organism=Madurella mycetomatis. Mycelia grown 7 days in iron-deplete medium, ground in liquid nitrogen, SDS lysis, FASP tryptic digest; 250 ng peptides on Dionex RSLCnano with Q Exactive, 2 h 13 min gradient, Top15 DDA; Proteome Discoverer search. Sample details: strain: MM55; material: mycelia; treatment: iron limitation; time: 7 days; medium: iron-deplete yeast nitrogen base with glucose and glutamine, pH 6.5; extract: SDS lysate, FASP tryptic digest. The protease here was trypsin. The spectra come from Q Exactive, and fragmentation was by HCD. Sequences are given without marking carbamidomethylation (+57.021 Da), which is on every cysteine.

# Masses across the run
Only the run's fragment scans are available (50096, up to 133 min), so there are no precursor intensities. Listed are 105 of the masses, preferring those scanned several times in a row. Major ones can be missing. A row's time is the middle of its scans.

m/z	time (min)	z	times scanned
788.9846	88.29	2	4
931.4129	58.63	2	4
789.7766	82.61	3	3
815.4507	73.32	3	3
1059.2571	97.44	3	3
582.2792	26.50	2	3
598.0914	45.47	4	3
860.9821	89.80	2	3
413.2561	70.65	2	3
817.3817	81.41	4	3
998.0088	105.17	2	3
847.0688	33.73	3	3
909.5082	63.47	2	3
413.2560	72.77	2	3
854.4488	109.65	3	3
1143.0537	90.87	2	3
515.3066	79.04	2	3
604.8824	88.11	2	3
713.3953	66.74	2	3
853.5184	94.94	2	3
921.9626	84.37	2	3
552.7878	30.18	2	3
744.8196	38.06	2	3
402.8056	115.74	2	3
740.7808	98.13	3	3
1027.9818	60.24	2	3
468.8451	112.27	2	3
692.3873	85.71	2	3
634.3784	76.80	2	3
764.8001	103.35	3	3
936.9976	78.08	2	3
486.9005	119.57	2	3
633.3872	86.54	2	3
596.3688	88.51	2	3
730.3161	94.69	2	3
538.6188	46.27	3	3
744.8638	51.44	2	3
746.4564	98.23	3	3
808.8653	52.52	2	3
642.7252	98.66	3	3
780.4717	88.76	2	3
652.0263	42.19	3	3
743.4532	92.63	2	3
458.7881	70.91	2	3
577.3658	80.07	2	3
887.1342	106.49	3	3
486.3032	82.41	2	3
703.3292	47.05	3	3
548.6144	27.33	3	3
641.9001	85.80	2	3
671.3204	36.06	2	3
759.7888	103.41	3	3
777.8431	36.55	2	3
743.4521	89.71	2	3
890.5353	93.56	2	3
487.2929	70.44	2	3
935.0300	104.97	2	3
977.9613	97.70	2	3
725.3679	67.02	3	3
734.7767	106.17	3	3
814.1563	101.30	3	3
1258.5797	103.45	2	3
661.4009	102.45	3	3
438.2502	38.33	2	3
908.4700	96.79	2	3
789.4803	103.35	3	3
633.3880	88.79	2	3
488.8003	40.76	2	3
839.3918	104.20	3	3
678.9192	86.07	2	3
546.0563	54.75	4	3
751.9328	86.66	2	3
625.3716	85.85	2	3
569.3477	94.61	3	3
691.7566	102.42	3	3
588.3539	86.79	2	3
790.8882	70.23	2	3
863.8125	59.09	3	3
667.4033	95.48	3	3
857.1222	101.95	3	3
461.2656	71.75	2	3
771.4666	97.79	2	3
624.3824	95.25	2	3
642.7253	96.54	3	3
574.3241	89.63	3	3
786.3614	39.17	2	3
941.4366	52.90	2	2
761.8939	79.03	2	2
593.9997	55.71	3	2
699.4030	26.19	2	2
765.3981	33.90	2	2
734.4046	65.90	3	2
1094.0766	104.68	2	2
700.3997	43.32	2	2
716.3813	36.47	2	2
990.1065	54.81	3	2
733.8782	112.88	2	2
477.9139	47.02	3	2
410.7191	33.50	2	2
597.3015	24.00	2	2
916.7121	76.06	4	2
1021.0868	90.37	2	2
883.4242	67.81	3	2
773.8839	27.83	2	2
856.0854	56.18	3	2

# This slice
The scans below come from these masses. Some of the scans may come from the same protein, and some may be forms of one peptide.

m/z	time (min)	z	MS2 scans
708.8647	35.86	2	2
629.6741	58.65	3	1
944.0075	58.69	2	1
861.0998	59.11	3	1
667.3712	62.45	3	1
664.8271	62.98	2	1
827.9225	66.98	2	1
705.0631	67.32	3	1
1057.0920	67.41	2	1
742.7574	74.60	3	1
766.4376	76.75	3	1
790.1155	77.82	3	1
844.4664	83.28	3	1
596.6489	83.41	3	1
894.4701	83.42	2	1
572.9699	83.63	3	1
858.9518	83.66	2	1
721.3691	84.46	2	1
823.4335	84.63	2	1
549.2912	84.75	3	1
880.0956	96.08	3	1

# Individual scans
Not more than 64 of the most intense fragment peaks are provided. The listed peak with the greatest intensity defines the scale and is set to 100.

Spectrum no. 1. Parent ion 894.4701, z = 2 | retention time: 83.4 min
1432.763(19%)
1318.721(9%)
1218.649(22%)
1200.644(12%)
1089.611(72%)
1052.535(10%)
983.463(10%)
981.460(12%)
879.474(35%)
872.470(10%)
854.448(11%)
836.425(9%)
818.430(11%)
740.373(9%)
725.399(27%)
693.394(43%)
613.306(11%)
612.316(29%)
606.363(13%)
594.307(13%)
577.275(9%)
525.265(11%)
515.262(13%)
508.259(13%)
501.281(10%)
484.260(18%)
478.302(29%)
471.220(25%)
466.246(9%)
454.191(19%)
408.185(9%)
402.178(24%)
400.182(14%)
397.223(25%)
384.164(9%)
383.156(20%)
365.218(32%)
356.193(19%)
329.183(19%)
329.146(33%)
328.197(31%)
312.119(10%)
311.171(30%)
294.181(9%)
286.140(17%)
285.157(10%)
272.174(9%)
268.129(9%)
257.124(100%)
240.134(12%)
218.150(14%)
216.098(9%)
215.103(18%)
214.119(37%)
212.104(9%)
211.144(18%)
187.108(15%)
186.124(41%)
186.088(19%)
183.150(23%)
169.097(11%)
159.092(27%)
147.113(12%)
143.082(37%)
What each peak is: b3 = 257.124 | y9 = 1089.611 | y6 = 693.394 | internal-NV-CO = 186.124 | b2 = 143.082 | internal-NV = 214.119 | y7 = 879.474 | internal-NVD = 329.146 | y3 = 365.218 | a4 = 328.197 | internal-SQL-H2O = 311.171 | y4 = 478.302 | internal-PIWSQ = 612.316 | internal-PIWSQL = 725.399 | Imm-W = 159.092 | internal-PIW = 397.223 | b5 = 471.220 | internal-WSQ = 402.178 | internal-PI-CO = 183.150 | y10 = 1218.649 | b4 = 356.193 | internal-AN = 186.088 | internal-SQL = 329.183 | b5-NH3 = 454.191 | internal-PI = 211.144 | internal-VD = 215.103 | internal-VD-CO = 187.108 | y2 = 218.150 | internal-ANVD = 400.182 | internal-IWSQ = 515.262 | y5 = 606.363 | y1 = 147.113 | y10-H2O = 1200.644 | internal-ANV = 285.157 | internal-SQ = 216.098 | internal-WSQ-H2O = 384.164
First choice: AANVDVEPIWSQLFAK (very high, 99%)
Source protein: Large ribosomal subunit protein P1 (MMYC01_201111, A0A175WEH6)

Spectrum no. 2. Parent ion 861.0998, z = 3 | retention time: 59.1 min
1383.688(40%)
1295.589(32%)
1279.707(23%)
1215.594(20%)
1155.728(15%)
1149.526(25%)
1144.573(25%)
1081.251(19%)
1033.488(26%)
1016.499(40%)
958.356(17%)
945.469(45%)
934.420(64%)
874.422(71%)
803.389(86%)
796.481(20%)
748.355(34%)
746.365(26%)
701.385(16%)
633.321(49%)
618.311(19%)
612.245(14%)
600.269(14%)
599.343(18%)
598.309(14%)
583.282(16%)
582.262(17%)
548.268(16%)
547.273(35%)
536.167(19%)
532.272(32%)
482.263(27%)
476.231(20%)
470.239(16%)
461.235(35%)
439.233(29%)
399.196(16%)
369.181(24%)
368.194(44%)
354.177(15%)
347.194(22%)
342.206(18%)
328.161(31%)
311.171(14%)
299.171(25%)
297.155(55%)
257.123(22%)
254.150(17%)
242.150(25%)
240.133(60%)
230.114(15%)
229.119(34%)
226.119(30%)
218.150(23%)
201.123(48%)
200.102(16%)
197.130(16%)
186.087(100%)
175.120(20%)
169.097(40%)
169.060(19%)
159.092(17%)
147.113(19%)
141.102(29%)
What each peak is: internal-GGA = 186.087 | y9 = 803.389 | y10 = 874.422 | internal-AAP = 240.133 | internal-PAAG = 297.155 | a2 = 201.123 | y11 = 945.469 | internal-PAAGA = 368.194 | y17 = 1383.688 | y12 = 1016.499 | y5 = 547.273 | b2 = 229.119 | internal-PAAGAA = 439.233 | b5-H2O = 482.263 | y8 = 746.365 | y14 = 1144.573 | y2 = 218.150 | y3 = 347.194 | internal-GGAA = 257.123 | y4 = 476.231 | y15 = 1215.594 | y6 = 618.311 | y1 = 147.113 | b3 = 342.206 | b6 = 599.343 | internal-GAA = 200.102 | internal-AAAP = 311.171
First choice: DLLSAVGSGGGAAAAPAAGAAAAGGAAAEEAK (very high, 99%)
Source protein: Large ribosomal subunit protein P1 (MMYC01_201111, A0A175WEH6)

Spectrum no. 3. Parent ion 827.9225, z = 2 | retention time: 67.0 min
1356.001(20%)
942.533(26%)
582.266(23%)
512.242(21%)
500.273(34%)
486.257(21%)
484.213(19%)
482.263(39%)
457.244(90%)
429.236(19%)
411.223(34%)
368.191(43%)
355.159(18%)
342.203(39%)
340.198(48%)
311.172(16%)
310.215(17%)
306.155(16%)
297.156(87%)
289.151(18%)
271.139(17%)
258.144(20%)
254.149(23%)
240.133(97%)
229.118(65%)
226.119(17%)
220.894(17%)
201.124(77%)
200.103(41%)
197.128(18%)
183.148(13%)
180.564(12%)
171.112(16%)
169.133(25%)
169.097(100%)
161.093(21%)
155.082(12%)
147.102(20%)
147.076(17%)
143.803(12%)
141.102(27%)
Relative to scan 2, the neutral mass is about 926.45 Da lighter. Shared peaks include scan 2's b2 and b3. Moved by the same mass: that scan's y15 to 289.151 (y4 here), y17 to 457.244 (y6 here).
What each peak is: internal-AAP = 240.133 | y6 = 457.244 | internal-PAAG = 297.156 | a2 = 201.124 | b2 = 229.118 | y3-H2O = 200.103 | b5-H2O = 482.263 | b3 = 342.203 | b5 = 500.273 | b4-H2O = 411.223 | y2 = 161.093 | internal-SAV = 258.144 | b4 = 429.236 | y4 = 289.151 | y4-H2O = 271.139 | internal-AAAP = 311.172
First choice: DLLSAVGSGGGAAAAPAAGAA (high, 90%)
Source protein: Large ribosomal subunit protein P1 (MMYC01_201111, A0A175WEH6)

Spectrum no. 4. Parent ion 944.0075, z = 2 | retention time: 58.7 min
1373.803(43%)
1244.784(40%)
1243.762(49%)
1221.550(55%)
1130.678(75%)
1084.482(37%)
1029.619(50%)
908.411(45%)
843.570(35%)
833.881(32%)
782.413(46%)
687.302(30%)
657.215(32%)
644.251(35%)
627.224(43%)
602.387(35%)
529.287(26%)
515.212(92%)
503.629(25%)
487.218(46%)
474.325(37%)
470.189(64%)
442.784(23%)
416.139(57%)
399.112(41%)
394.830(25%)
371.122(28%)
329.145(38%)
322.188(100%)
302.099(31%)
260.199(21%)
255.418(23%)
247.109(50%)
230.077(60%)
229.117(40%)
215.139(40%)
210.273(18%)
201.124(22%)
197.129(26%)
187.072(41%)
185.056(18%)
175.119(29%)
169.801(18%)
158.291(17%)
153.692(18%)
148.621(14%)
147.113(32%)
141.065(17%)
What each peak is: b5 = 515.212 | y10 = 1130.678 | b4 = 416.139 | y9 = 1029.619 | y11 = 1243.762 | a5 = 487.218 | b6-NH3 = 627.224 | b2 = 187.072 | b4-NH3 = 399.112 | internal-DNV = 329.145 | y4 = 474.325 | y7 = 843.570 | y5 = 602.387 | b6 = 644.251 | y1 = 147.113 | b3 = 302.099 | y2 = 260.199
First choice: ADDNVEITADKLQTLIK (very high, 99%)
Source protein: Large ribosomal subunit protein P1 (MMYC01_201111, A0A175WEH6)

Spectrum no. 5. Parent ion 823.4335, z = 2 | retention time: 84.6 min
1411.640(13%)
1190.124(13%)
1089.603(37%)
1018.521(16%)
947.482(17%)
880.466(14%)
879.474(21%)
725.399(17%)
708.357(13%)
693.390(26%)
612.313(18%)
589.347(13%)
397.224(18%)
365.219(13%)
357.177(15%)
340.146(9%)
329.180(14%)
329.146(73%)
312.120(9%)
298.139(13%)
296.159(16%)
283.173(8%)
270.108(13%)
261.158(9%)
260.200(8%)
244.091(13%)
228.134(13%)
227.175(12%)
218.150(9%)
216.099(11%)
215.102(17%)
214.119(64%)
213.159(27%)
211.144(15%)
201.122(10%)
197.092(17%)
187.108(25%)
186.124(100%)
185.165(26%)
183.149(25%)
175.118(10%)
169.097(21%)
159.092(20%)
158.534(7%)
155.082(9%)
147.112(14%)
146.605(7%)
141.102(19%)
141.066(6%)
Against scan 1, this peptide measures about 142.07 Da lighter. Recurring here: scan 1's y1, y2, y3, y6, y7 and y9. Moved by the same mass: that scan's b4 to 214.119 (b2 here), b5 to 329.146 (b3 here).
What each peak is: a2 = 186.124 | b3 = 329.146 | b2 = 214.119 | y9 = 1089.603 | y6 = 693.390 | internal-PI-CO = 183.149 | internal-VD-CO = 187.108 | y7 = 879.474 | Imm-W = 159.092 | internal-PIW = 397.224 | internal-PIWSQ = 612.313 | internal-PIWSQL = 725.399 | internal-VD = 215.102 | b2-NH3 = 197.092 | internal-PI = 211.144 | internal-SQL = 329.180 | y1 = 147.112 | y12-NH3 2+ = 708.357 | y3 = 365.219 | internal-SQ = 216.099 | y2-NH3 = 201.122 | y2 = 218.150 | b3-NH3 = 312.120 | internal-LF = 261.158
First choice: NVDVEPIWSQLFAK (very high, 99%)
Source protein: Large ribosomal subunit protein P1 (MMYC01_201111, A0A175WEH6)

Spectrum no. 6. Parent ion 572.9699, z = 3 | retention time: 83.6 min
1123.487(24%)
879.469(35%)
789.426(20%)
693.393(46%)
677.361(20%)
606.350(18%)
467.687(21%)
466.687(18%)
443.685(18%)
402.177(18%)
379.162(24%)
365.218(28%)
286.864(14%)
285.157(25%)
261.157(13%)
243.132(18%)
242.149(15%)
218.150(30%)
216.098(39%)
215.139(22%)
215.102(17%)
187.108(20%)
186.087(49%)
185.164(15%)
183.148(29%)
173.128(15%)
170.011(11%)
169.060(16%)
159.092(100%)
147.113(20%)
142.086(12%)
Compared with scan 5, the neutral mass is about 71.04 Da heavier. Recurring here: scan 5's y1, y2, y3, y6 and y7. Moved by the same mass: scan 5's b2 to 285.157 (b3 here).
What each peak is: Imm-W = 159.092 | b2 = 186.087 | y6 = 693.393 | internal-SQ = 216.098 | y7 = 879.469 | y2 = 218.150 | y3 = 365.218 | b3 = 285.157 | y1 = 147.113 | internal-VD-CO = 187.108 | internal-WSQ = 402.177 | internal-VD = 215.102 | b2-NH3 = 169.060 | internal-QL = 242.149 | internal-LF = 261.157
First choice: ANVDVEPIWSQLFAK (very high, 99%)
Source protein: Large ribosomal subunit protein P1 (MMYC01_201111, A0A175WEH6)

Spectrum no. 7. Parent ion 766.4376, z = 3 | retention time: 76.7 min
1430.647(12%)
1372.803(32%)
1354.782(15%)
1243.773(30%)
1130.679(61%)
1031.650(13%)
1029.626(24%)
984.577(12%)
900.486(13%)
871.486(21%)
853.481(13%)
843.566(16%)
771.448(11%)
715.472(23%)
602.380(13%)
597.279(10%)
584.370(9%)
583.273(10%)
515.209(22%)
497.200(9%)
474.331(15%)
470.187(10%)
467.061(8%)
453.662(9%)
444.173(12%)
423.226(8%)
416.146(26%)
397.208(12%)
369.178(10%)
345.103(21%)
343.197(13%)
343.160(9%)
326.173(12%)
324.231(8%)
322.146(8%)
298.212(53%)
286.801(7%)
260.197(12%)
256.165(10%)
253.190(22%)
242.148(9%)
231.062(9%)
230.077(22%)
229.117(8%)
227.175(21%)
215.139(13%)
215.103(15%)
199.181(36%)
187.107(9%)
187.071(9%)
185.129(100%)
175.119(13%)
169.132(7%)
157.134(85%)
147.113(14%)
Relative to scan 4, the neutral mass is about 410.29 Da heavier. Shared peaks include that scan's y1, y2, y4, y7, y9, y10 and y11.
What each peak is: b2 = 185.129 | a2 = 157.134 | y10 = 1130.679 | b3 = 298.212 | internal-LI-CO = 199.181 | y12 = 1372.803 | y11 = 1243.773 | y9 = 1029.626 | y6 = 715.472 | internal-DN = 230.077 | internal-LI = 227.175 | internal-DDN = 345.103 | y7 = 843.566 | y12-H2O = 1354.782 | y4 = 474.331 | y1 = 147.113 | internal-IT = 215.139 | internal-LQT = 343.197 | y2 = 260.197 | internal-DDNV = 444.173 | internal-DD = 231.062 | internal-NVE = 343.160 | internal-AD = 187.071 | internal-LQ = 242.148 | internal-VE = 229.117
First choice: ALILADDNVEITADKLQTLIK (very high, 99%)
Source protein: Large ribosomal subunit protein P1 (MMYC01_201111, A0A175WEH6)

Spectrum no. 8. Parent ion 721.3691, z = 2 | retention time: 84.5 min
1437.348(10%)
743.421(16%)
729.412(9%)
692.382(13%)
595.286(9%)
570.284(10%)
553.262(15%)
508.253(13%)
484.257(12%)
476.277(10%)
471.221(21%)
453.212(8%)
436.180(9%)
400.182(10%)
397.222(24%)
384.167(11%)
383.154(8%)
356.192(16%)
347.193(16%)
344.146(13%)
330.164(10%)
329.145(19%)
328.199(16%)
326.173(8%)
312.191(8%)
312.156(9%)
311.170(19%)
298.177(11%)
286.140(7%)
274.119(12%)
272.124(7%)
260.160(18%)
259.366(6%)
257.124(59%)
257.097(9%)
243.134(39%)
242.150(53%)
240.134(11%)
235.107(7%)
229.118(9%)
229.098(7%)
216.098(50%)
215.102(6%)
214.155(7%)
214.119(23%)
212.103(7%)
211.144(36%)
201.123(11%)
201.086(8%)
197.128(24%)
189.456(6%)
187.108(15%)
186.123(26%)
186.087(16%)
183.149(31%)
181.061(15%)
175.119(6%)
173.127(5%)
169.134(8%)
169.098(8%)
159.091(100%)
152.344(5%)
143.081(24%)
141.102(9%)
Against scan 1, the neutral mass is about 346.20 Da lighter. The peaks in common include scan 1's b2, b3, b4 and b5. Shifted by that mass: scan 1's y5 to 260.160 (y2 here), y6 to 347.193 (y3 here), y9 to 743.421 (y6 here).
What each peak is: Imm-W = 159.091 | b3 = 257.124 | y2-H2O = 242.150 | y2-NH3 = 243.134 | internal-PIW = 397.222 | b2 = 143.081 | b5 = 471.221 | internal-NVD = 329.145 | y2 = 260.160 | y6 = 743.421 | a4 = 328.199 | b4 = 356.192 | y3 = 347.193 | b6-NH3 = 553.262 | internal-DVE = 344.146 | internal-PIWS = 484.257 | internal-ANVD = 400.182 | y3-NH3 = 330.164 | b6 = 570.284 | b5-H2O = 453.212 | internal-VEP = 326.173
First choice: AANVDVEPIWSQL (very high, 99%)
Source protein: Large ribosomal subunit protein P1 (MMYC01_201111, A0A175WEH6)

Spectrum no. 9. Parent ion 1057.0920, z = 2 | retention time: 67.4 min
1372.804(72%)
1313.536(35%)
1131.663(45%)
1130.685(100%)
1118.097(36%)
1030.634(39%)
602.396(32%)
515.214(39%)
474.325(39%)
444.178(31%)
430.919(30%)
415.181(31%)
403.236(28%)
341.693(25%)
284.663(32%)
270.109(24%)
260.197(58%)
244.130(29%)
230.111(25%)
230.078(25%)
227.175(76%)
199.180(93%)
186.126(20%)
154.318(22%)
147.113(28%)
Against scan 7, this peptide measures about 184.12 Da lighter. Shared peaks include scan 7's y1, y2, y4, y10 and y12.
What each peak is: y10 = 1130.685 | a2 = 199.180 | b2 = 227.175 | y12 = 1372.804 | y2 = 260.197 | y4 = 474.325 | internal-LADD = 415.181 | internal-DK = 244.130 | y1 = 147.113 | internal-QT = 230.111 | internal-DN = 230.078
First choice: ILADDNVEITADKLQTLIK (high, 90%)
Source protein: Large ribosomal subunit protein P1 (MMYC01_201111, A0A175WEH6)

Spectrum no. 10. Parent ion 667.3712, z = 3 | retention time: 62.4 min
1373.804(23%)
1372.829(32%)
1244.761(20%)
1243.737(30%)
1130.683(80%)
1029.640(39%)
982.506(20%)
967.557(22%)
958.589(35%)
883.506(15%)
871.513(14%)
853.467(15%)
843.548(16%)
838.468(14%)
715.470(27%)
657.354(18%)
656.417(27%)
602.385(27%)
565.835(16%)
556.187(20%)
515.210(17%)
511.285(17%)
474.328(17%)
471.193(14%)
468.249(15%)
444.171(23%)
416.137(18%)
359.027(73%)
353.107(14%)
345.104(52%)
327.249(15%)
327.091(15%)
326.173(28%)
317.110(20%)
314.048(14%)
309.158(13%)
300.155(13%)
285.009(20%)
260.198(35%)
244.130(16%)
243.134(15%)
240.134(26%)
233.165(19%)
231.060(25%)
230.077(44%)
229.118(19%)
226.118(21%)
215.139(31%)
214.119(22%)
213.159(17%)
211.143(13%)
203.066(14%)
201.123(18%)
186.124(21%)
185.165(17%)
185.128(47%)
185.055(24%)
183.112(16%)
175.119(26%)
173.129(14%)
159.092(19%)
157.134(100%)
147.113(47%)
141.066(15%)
Compared with scan 9, the neutral mass is about 113.08 Da lighter. Shared peaks include scan 9's y1, y2, y4, y10 and y12.
What each peak is: a2 = 157.134 | y10 = 1130.683 | internal-DDN = 345.104 | b2 = 185.128 | y1 = 147.113 | y9 = 1029.640 | y2 = 260.198 | y8 = 958.589 | y12 = 1372.829 | y11 = 1243.737 | y6 = 715.470 | y5 = 602.385 | internal-DDNV = 444.171 | y4 = 474.328 | y10 2+ = 565.835 | b3 = 300.155
First choice: LADDNVEITADKLQTLIK (very high, 99%)
Source protein: Large ribosomal subunit protein P1 (MMYC01_201111, A0A175WEH6)

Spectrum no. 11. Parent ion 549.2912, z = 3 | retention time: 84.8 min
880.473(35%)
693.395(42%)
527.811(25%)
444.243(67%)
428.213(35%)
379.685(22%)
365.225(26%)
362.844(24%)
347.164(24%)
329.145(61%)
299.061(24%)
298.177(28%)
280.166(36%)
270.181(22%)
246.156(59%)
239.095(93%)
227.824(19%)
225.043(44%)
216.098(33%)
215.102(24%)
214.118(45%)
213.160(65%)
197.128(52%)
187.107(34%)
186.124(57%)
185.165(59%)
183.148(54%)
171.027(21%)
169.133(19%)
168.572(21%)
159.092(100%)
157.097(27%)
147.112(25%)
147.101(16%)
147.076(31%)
The same neutral mass as scan 5, in a different charge state and at about the same time. Recurring here: scan 5's b2, b3, y1 and y6.
What each peak is: Imm-W = 159.092 | b3 = 329.145 | a2 = 186.124 | b2 = 214.118 | y6 = 693.395 | b4 = 428.213 | y1 = 147.112
First choice: NVDVEPIWSQLFAK (high, 85%)
Source protein: Large ribosomal subunit protein P1 (MMYC01_201111, A0A175WEH6)

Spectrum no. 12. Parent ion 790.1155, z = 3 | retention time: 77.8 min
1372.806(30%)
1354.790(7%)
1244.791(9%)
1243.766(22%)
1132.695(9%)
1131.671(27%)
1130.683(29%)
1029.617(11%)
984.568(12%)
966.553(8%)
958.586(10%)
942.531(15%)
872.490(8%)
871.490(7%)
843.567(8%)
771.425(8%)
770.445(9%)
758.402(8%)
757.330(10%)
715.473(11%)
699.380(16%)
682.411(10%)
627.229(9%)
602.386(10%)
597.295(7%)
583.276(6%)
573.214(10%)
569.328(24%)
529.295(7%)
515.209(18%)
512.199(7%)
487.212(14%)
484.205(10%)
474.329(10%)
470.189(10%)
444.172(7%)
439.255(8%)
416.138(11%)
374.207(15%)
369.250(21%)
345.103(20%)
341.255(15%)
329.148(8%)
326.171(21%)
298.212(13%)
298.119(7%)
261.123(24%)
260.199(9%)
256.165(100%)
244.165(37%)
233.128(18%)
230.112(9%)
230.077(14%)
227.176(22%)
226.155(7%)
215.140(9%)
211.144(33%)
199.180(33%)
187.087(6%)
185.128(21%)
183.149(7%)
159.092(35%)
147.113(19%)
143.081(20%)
Against scan 7, the neutral mass is about 71.03 Da heavier. Recurring here: that scan's y2, y4, y6, y7, y9, y10, y11 and y12. Shifted by that mass: scan 7's b2 to 256.165 (b3 here), b3 to 369.250 (b4 here).
What each peak is: b3 = 256.165 | y12 = 1372.806 | y10 = 1130.683 | y11 = 1243.766 | b4 = 369.250 | internal-DDN = 345.103 | b2 = 143.081 | y1 = 147.113 | a4 = 341.255 | internal-ALI = 298.212 | y6 = 715.473 | internal-ADDN = 416.138 | y9 = 1029.617 | y8 = 958.586 | y5 = 602.386 | y4 = 474.329 | y2 = 260.199 | y7 = 843.567 | internal-DNV = 329.148 | y12-H2O = 1354.790 | internal-DDNV = 444.172
First choice: AALILADDNVEITADKLQTLIK (very high, 99%)
Source protein: Large ribosomal subunit protein P1 (MMYC01_201111, A0A175WEH6)

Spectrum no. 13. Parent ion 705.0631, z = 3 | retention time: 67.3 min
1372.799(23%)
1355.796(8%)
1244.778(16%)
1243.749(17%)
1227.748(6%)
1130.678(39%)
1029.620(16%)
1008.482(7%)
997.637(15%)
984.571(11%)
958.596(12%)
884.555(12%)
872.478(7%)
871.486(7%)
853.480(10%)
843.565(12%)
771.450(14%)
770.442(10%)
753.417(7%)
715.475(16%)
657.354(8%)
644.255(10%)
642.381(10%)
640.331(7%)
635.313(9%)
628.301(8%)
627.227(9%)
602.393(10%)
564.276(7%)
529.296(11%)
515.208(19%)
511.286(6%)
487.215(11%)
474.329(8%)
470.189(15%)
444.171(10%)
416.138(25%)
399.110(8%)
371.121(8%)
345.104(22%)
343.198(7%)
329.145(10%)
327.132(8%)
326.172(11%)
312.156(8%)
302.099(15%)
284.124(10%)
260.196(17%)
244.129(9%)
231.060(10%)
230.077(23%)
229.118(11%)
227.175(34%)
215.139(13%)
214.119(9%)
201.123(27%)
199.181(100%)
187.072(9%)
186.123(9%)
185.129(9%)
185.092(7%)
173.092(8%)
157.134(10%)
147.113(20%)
The same neutral mass as scan 9, in a different charge state and at about the same time. The peaks in common include that scan's b2, y1, y2, y4, y10 and y12.
What each peak is: a2 = 199.181 | y10 = 1130.678 | b2 = 227.175 | internal-ADDN = 416.138 | y12 = 1372.799 | internal-DDN = 345.104 | y1 = 147.113 | y11 = 1243.749 | y2 = 260.196 | y9 = 1029.620 | y6 = 715.475 | internal-ADD = 302.099 | y7 = 843.565 | y8 = 958.596 | y5 = 602.393 | internal-DNV = 329.145 | internal-DDNV = 444.171 | y12-NH3 = 1355.796 | y4 = 474.329 | internal-LQT = 343.198
First choice: ILADDNVEITADKLQTLIK (very high, 99%)
Source protein: Large ribosomal subunit protein P1 (MMYC01_201111, A0A175WEH6)

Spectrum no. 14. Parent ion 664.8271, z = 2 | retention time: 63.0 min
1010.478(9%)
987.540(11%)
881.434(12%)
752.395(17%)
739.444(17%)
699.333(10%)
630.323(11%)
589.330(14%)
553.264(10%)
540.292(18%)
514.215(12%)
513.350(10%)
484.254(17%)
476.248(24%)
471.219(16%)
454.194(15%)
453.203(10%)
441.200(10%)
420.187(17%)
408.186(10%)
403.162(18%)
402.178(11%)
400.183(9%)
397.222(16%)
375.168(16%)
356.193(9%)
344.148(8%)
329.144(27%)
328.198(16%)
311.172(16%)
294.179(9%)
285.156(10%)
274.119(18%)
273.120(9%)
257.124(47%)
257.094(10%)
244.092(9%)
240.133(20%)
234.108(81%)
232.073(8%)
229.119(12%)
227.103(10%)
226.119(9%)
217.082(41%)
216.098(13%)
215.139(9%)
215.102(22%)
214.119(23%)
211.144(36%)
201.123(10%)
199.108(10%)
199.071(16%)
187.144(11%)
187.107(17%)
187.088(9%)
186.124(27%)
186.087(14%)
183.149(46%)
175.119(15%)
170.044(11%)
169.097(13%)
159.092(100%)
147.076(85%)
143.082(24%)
Against scan 8, the neutral mass is about 113.08 Da lighter. The peaks in common include that scan's b2, b3, b4 and b5. Moved by the same mass: that scan's y2 to 147.076 (y1 here), y3 to 234.108 (y2 here), y6 to 630.323 (y5 here).
What each peak is: Imm-W = 159.092 | y1 = 147.076 | y2 = 234.108 | b3 = 257.124 | internal-PI-CO = 183.149 | y2-NH3 = 217.082 | internal-PI = 211.144 | internal-NVD = 329.144 | internal-NV-CO = 186.124 | b2 = 143.082 | internal-NV = 214.119 | internal-VD = 215.102 | internal-WS = 274.119 | y3-NH3 = 403.162 | y3 = 420.187 | internal-VD-CO = 187.107 | internal-PIWS = 484.254 | a4 = 328.198 | b5 = 471.219 | internal-PIW = 397.222 | b5-NH3 = 454.194 | internal-AN = 186.087 | y2-H2O = 216.098 | internal-VE = 229.119 | y5 = 630.323 | y3-H2O = 402.178 | internal-DVEP = 441.200 | internal-EP-CO = 199.108 | internal-VE-CO = 201.123 | internal-EP = 227.103 | b6-NH3 = 553.264 | internal-ANV = 285.156 | b7 = 699.333 | b4 = 356.193 | internal-ANVD = 400.183
First choice: AANVDVEPIWSQ (very high, 99%)
Source protein: Large ribosomal subunit protein P1 (MMYC01_201111, A0A175WEH6)

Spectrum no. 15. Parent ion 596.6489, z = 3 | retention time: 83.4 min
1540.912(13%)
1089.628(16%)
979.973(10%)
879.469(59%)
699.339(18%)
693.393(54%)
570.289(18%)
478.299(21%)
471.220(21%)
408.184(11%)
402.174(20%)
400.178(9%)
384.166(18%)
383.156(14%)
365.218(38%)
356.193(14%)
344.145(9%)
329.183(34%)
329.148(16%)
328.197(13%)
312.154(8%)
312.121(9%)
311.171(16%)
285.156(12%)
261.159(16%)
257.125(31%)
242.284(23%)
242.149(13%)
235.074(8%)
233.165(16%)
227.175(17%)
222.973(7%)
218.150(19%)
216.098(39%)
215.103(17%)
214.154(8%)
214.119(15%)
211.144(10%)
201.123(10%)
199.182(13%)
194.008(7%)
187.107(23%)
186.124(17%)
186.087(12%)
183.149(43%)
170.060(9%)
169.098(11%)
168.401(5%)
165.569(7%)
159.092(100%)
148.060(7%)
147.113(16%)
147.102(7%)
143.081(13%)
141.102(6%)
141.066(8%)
The same neutral mass as scan 1, in a different charge state and at about the same time. Recurring here: scan 1's b4, b5, y1, y2, y3, y4, y6 and y7.
What each peak is: Imm-W = 159.092 | y7 = 879.469 | y6 = 693.393 | internal-PI-CO = 183.149 | internal-SQ = 216.098 | y3 = 365.218 | internal-SQL = 329.183 | b3 = 257.125 | internal-VD-CO = 187.107 | y4 = 478.299 | b5 = 471.220 | internal-WSQ = 402.174 | y2 = 218.150 | internal-WSQ-H2O = 384.166 | b6 = 570.289 | internal-VD = 215.103 | internal-NV-CO = 186.124 | internal-SQL-H2O = 311.171 | internal-LF = 261.159 | internal-NVD = 329.148 | internal-LF-CO = 233.165 | y1 = 147.113 | internal-NV = 214.119 | b4 = 356.193 | a4 = 328.197 | internal-QL = 242.149 | b2 = 143.081 | internal-ANV = 285.156 | internal-AN = 186.087 | internal-PI = 211.144 | y2-NH3 = 201.123 | internal-DVE = 344.145 | internal-QL-CO = 214.154
First choice: AANVDVEPIWSQLFAK (very high, 99%)
Source protein: Large ribosomal subunit protein P1 (MMYC01_201111, A0A175WEH6)

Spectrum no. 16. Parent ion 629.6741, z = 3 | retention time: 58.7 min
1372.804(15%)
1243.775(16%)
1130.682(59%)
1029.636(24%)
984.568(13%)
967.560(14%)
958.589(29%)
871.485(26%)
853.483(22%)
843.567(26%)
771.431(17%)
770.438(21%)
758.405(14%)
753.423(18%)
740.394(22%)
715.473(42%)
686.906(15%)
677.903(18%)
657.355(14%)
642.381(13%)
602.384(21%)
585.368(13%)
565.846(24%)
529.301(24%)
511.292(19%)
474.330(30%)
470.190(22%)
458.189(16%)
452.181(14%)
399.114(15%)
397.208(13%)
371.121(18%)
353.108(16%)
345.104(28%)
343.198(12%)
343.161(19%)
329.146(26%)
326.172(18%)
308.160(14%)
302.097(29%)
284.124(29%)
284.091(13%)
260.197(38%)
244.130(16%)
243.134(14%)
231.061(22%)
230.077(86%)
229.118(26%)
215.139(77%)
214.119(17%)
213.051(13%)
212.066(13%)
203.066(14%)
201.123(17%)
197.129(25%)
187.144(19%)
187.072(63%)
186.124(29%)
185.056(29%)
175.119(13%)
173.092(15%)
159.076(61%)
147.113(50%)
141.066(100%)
The same neutral mass as scan 4, in a different charge state and at about the same time. Shared peaks include scan 4's y1, y2, y4, y5, y7, y9, y10 and y11.
What each peak is: b2 = 187.072 | a2 = 159.076 | y10 = 1130.682 | y1 = 147.113 | y6 = 715.473 | y2 = 260.197 | y4 = 474.330 | y8 = 958.589 | b3 = 302.097 | internal-DDN = 345.104 | internal-DNV = 329.146 | y7 = 843.567 | y9 = 1029.636 | y10 2+ = 565.846 | y5 = 602.384 | internal-NVE = 343.161 | y3 2+ = 187.144 | y12-H2O 2+ = 677.903 | internal-DNVE = 458.189 | y11 = 1243.775 | y12 = 1372.804 | b4-NH3 = 399.114 | y12 2+ = 686.906 | y5-NH3 = 585.368 | b3-H2O = 284.091 | internal-LQT = 343.198
First choice: ADDNVEITADKLQTLIK (very high, 99%)
Source protein: Large ribosomal subunit protein P1 (MMYC01_201111, A0A175WEH6)

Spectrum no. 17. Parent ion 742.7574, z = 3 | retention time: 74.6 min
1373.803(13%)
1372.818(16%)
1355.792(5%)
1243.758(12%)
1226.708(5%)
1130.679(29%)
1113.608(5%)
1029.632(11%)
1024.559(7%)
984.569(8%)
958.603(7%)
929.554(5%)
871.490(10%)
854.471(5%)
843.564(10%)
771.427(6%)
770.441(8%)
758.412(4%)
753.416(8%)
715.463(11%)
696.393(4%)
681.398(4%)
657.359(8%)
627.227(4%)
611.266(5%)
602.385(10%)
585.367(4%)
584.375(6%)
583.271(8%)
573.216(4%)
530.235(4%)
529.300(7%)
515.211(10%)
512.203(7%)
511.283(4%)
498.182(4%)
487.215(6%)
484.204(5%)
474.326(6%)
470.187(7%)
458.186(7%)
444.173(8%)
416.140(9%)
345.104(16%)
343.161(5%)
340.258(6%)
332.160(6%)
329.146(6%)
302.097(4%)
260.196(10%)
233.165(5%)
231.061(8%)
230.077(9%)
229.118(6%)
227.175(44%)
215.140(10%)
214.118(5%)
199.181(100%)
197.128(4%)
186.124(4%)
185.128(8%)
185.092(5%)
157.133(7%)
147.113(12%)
Relative to scan 7, this peptide measures about 71.04 Da lighter. The peaks in common include that scan's y2, y4, y6, y7, y9, y10, y11 and y12. Shifted by that mass: that scan's b3 to 227.175 (b2 here).
What each peak is: a2 = 199.181 | b2 = 227.175 | y10 = 1130.679 | internal-DDN = 345.104 | y12 = 1372.818 | y1 = 147.113 | y11 = 1243.758 | y9 = 1029.632 | y6 = 715.463 | internal-IT = 215.140 | y5 = 602.385 | y2 = 260.196 | y7 = 843.564 | internal-DN = 230.077 | internal-ADDN = 416.140 | internal-LA = 185.128 | internal-DDNV = 444.173 | internal-DD = 231.061 | internal-LA-CO = 157.133 | y8 = 958.603 | internal-DNVE = 458.186 | y4 = 474.326 | y5-H2O = 584.375 | internal-VE = 229.118 | internal-DNV = 329.146 | b3 = 340.258 | b8 = 854.471 | internal-NV = 214.118 | y12-NH3 = 1355.792 | internal-NVE = 343.161 | y5-NH3 = 585.367 | internal-ADD = 302.097 | internal-NV-CO = 186.124 | internal-IT-H2O = 197.128
First choice: LILADDNVEITADKLQTLIK (very high, 99%)
Source protein: Large ribosomal subunit protein P1 (MMYC01_201111, A0A175WEH6)

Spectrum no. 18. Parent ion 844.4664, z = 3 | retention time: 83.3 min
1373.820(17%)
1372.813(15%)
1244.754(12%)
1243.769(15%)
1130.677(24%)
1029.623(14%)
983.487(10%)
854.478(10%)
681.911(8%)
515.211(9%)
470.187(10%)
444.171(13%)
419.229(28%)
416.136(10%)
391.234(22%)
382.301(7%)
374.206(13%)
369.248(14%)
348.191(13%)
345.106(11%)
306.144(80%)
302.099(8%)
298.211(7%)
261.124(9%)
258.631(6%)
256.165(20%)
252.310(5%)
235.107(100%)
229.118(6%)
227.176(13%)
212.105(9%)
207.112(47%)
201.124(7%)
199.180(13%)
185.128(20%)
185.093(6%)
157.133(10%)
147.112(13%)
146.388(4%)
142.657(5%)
Against scan 12, this peptide measures about 163.05 Da heavier. Shared peaks include that scan's y1, y9, y10, y11 and y12. Shifted by that mass: scan 12's b3 to 419.229 (b4 here).
What each peak is: b2 = 235.107 | b3 = 306.144 | a2 = 207.112 | b4 = 419.229 | y10 = 1130.677 | a4 = 391.234 | internal-AL = 185.128 | internal-AAL = 256.165 | y12 M+1 = 1373.820 | y12 = 1372.813 | y11 = 1243.769 | internal-AALI = 369.248 | y9 = 1029.623 | internal-LI = 227.176 | internal-DDNV = 444.171 | internal-LI-CO = 199.180 | y1 = 147.112 | internal-DDN = 345.106 | internal-AL-CO = 157.133 | internal-ADD = 302.099 | internal-ALI = 298.211 | internal-VE-CO = 201.124 | internal-VE = 229.118
First choice: YAALILADDNVEITADKLQTLIK (high, 90%)
Source protein: Large ribosomal subunit protein P1 (MMYC01_201111, A0A175WEH6)

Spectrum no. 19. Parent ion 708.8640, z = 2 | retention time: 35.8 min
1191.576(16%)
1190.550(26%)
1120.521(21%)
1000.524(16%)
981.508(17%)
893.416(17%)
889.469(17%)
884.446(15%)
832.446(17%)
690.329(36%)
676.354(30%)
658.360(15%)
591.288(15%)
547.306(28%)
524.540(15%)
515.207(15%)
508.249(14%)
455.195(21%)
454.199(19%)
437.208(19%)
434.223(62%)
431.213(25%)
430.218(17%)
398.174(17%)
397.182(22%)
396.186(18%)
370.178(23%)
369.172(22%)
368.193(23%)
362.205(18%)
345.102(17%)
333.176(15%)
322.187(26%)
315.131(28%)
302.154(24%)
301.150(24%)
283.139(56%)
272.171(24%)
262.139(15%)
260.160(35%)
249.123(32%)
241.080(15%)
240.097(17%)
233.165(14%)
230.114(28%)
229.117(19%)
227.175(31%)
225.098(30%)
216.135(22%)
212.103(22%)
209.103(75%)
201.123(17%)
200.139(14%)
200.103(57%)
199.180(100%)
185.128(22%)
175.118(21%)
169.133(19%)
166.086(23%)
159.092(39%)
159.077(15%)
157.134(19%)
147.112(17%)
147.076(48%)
Compared with scan 13, the neutral mass is about 696.45 Da lighter. The peaks in common include that scan's b2 and y1. Moved by the same mass: that scan's y8 to 262.139 (y2 here), y10 to 434.223 (y4 here), y11 to 547.306 (y5 here), y12 to 676.354 (y6 here).
What each peak is: a2 = 199.180 | y4 = 434.223 | b2 = 227.175 | y6 = 676.354 | y5 = 547.306 | y11 = 1190.550 | y8 = 889.469 | internal-DDN = 345.102 | y1 = 147.112 | y2 = 262.139 | y3 = 333.176
First choice: ILADDNVEITADK (very high, 99%)
Source protein: Large ribosomal subunit protein P1 (MMYC01_201111, A0A175WEH6)

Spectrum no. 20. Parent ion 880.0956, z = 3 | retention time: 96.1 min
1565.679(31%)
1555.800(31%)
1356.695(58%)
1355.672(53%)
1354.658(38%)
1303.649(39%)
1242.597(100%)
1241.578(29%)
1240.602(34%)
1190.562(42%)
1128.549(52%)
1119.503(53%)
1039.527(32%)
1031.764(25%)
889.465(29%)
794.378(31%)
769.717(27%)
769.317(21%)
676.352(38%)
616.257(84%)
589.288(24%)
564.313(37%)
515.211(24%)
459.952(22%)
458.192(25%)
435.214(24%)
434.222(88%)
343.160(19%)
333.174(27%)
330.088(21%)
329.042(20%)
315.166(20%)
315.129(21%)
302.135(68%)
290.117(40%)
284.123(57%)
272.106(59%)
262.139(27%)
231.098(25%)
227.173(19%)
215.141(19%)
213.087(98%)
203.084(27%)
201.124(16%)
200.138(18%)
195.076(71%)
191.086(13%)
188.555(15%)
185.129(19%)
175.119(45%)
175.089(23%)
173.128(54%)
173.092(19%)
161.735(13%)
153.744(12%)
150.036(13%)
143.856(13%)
Relative to scan 19, this peptide measures about 1221.55 Da heavier. The peaks in common include that scan's y2, y3, y4, y6, y8 and y11.
What each peak is: b2-H2O = 213.087 | y4 = 434.222 | b6 = 616.257 | b3 = 302.135 | b3-H2O = 284.123 | y10 = 1119.503 | y11 = 1190.562 | y12 = 1303.649 | y6 = 676.352 | y8 = 889.465 | y2 = 262.139 | y3 = 333.174 | b2 = 231.098 | internal-DNVE = 458.192 | internal-AEN = 315.129 | y3-H2O = 315.166 | internal-NVE = 343.160
First choice: [Acetyl]-STAENATSYAALILADDNVEITADK (high, 90%)
Source protein: Large ribosomal subunit protein P1 (MMYC01_201111, A0A175WEH6)

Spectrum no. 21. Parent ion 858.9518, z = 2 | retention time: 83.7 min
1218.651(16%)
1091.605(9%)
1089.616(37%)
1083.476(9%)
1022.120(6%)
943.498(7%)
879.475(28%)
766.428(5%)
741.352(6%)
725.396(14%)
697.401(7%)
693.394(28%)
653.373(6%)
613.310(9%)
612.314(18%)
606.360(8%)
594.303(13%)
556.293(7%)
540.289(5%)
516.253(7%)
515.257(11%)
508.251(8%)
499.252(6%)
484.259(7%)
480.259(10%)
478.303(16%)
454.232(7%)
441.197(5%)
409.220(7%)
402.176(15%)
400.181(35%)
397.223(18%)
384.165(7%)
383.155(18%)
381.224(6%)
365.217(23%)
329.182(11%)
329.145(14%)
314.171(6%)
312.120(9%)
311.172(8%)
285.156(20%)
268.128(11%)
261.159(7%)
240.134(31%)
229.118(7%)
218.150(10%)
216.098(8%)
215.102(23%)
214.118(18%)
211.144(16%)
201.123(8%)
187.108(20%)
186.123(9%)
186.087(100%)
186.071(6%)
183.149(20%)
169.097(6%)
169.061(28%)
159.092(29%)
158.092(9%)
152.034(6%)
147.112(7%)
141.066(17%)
The same neutral mass as scan 6, at another charge and at about the same time. The peaks in common include that scan's b2, b3, y1, y2, y3, y6 and y7.
What each peak is: b2 = 186.087 | y9 = 1089.616 | b4 = 400.181 | Imm-W = 159.092 | y7 = 879.475 | b2-NH3 = 169.061 | y6 = 693.394 | y3 = 365.217 | internal-VD = 215.102 | b3 = 285.156 | internal-VD-CO = 187.108 | internal-PI-CO = 183.149 | internal-PIW = 397.223 | b4-NH3 = 383.155 | internal-NV = 214.118 | internal-PIWSQ = 612.314 | y10 = 1218.651 | internal-PI = 211.144 | y4 = 478.303 | internal-WSQ = 402.176 | internal-NVD = 329.145 | internal-PIWSQL = 725.396 | internal-SQL = 329.182 | b3-NH3 = 268.128 | y2 = 218.150 | a2 = 158.092 | internal-NV-CO = 186.123 | y5 = 606.360 | internal-SQ = 216.098 | y2-NH3 = 201.123 | internal-SQL-H2O = 311.172 | internal-VE = 229.118 | internal-PIWS = 484.259 | y1 = 147.112 | internal-WSQ-H2O = 384.165 | internal-LF = 261.159 | internal-VDV = 314.171 | b5 = 499.252 | internal-DVEP = 441.197
First choice: ANVDVEPIWSQLFAK (very high, 99%)
Source protein: Large ribosomal subunit protein P1 (MMYC01_201111, A0A175WEH6)

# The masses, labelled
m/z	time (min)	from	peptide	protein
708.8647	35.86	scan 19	ILADDNVEITADK	Large ribosomal subunit protein P1 (A0A175WEH6)
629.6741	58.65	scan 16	ADDNVEITADKLQTLIK	Large ribosomal subunit protein P1 (A0A175WEH6)
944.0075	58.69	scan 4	ADDNVEITADKLQTLIK	Large ribosomal subunit protein P1 (A0A175WEH6)
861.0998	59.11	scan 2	DLLSAVGSGGGAAAAPAAGAAAAGGAAAEEAK	Large ribosomal subunit protein P1 (A0A175WEH6)
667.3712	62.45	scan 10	LADDNVEITADKLQTLIK	Large ribosomal subunit protein P1 (A0A175WEH6)
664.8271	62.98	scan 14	AANVDVEPIWSQ	Large ribosomal subunit protein P1 (A0A175WEH6)
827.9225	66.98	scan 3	DLLSAVGSGGGAAAAPAAGAA	Large ribosomal subunit protein P1 (A0A175WEH6)
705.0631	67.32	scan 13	ILADDNVEITADKLQTLIK	Large ribosomal subunit protein P1 (A0A175WEH6)
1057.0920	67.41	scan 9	ILADDNVEITADKLQTLIK	Large ribosomal subunit protein P1 (A0A175WEH6)
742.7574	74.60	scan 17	LILADDNVEITADKLQTLIK	Large ribosomal subunit protein P1 (A0A175WEH6)
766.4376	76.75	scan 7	ALILADDNVEITADKLQTLIK	Large ribosomal subunit protein P1 (A0A175WEH6)
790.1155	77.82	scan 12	AALILADDNVEITADKLQTLIK	Large ribosomal subunit protein P1 (A0A175WEH6)
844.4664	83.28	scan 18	YAALILADDNVEITADKLQTLIK	Large ribosomal subunit protein P1 (A0A175WEH6)
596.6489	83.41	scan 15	AANVDVEPIWSQLFAK	Large ribosomal subunit protein P1 (A0A175WEH6)
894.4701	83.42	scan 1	AANVDVEPIWSQLFAK	Large ribosomal subunit protein P1 (A0A175WEH6)
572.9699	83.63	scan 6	ANVDVEPIWSQLFAK	Large ribosomal subunit protein P1 (A0A175WEH6)
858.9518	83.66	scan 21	ANVDVEPIWSQLFAK	Large ribosomal subunit protein P1 (A0A175WEH6)
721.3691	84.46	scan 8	AANVDVEPIWSQL	Large ribosomal subunit protein P1 (A0A175WEH6)
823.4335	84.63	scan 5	NVDVEPIWSQLFAK	Large ribosomal subunit protein P1 (A0A175WEH6)
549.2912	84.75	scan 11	NVDVEPIWSQLFAK	Large ribosomal subunit protein P1 (A0A175WEH6)
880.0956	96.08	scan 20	[Acetyl]-STAENATSYAALILADDNVEITADK	Large ribosomal subunit protein P1 (A0A175WEH6)

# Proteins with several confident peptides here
- Scans 1, 2, 3, 4, 5, 6, 7, 8, 9, 10, 11, 12, 13, 14, 15, 16, 17, 18, 19, 20 and 21: 16 peptides of Large ribosomal subunit protein P1 (MMYC01_201111, A0A175WEH6). These scans cover residues 2-48 and 57-88 of its 109 residues.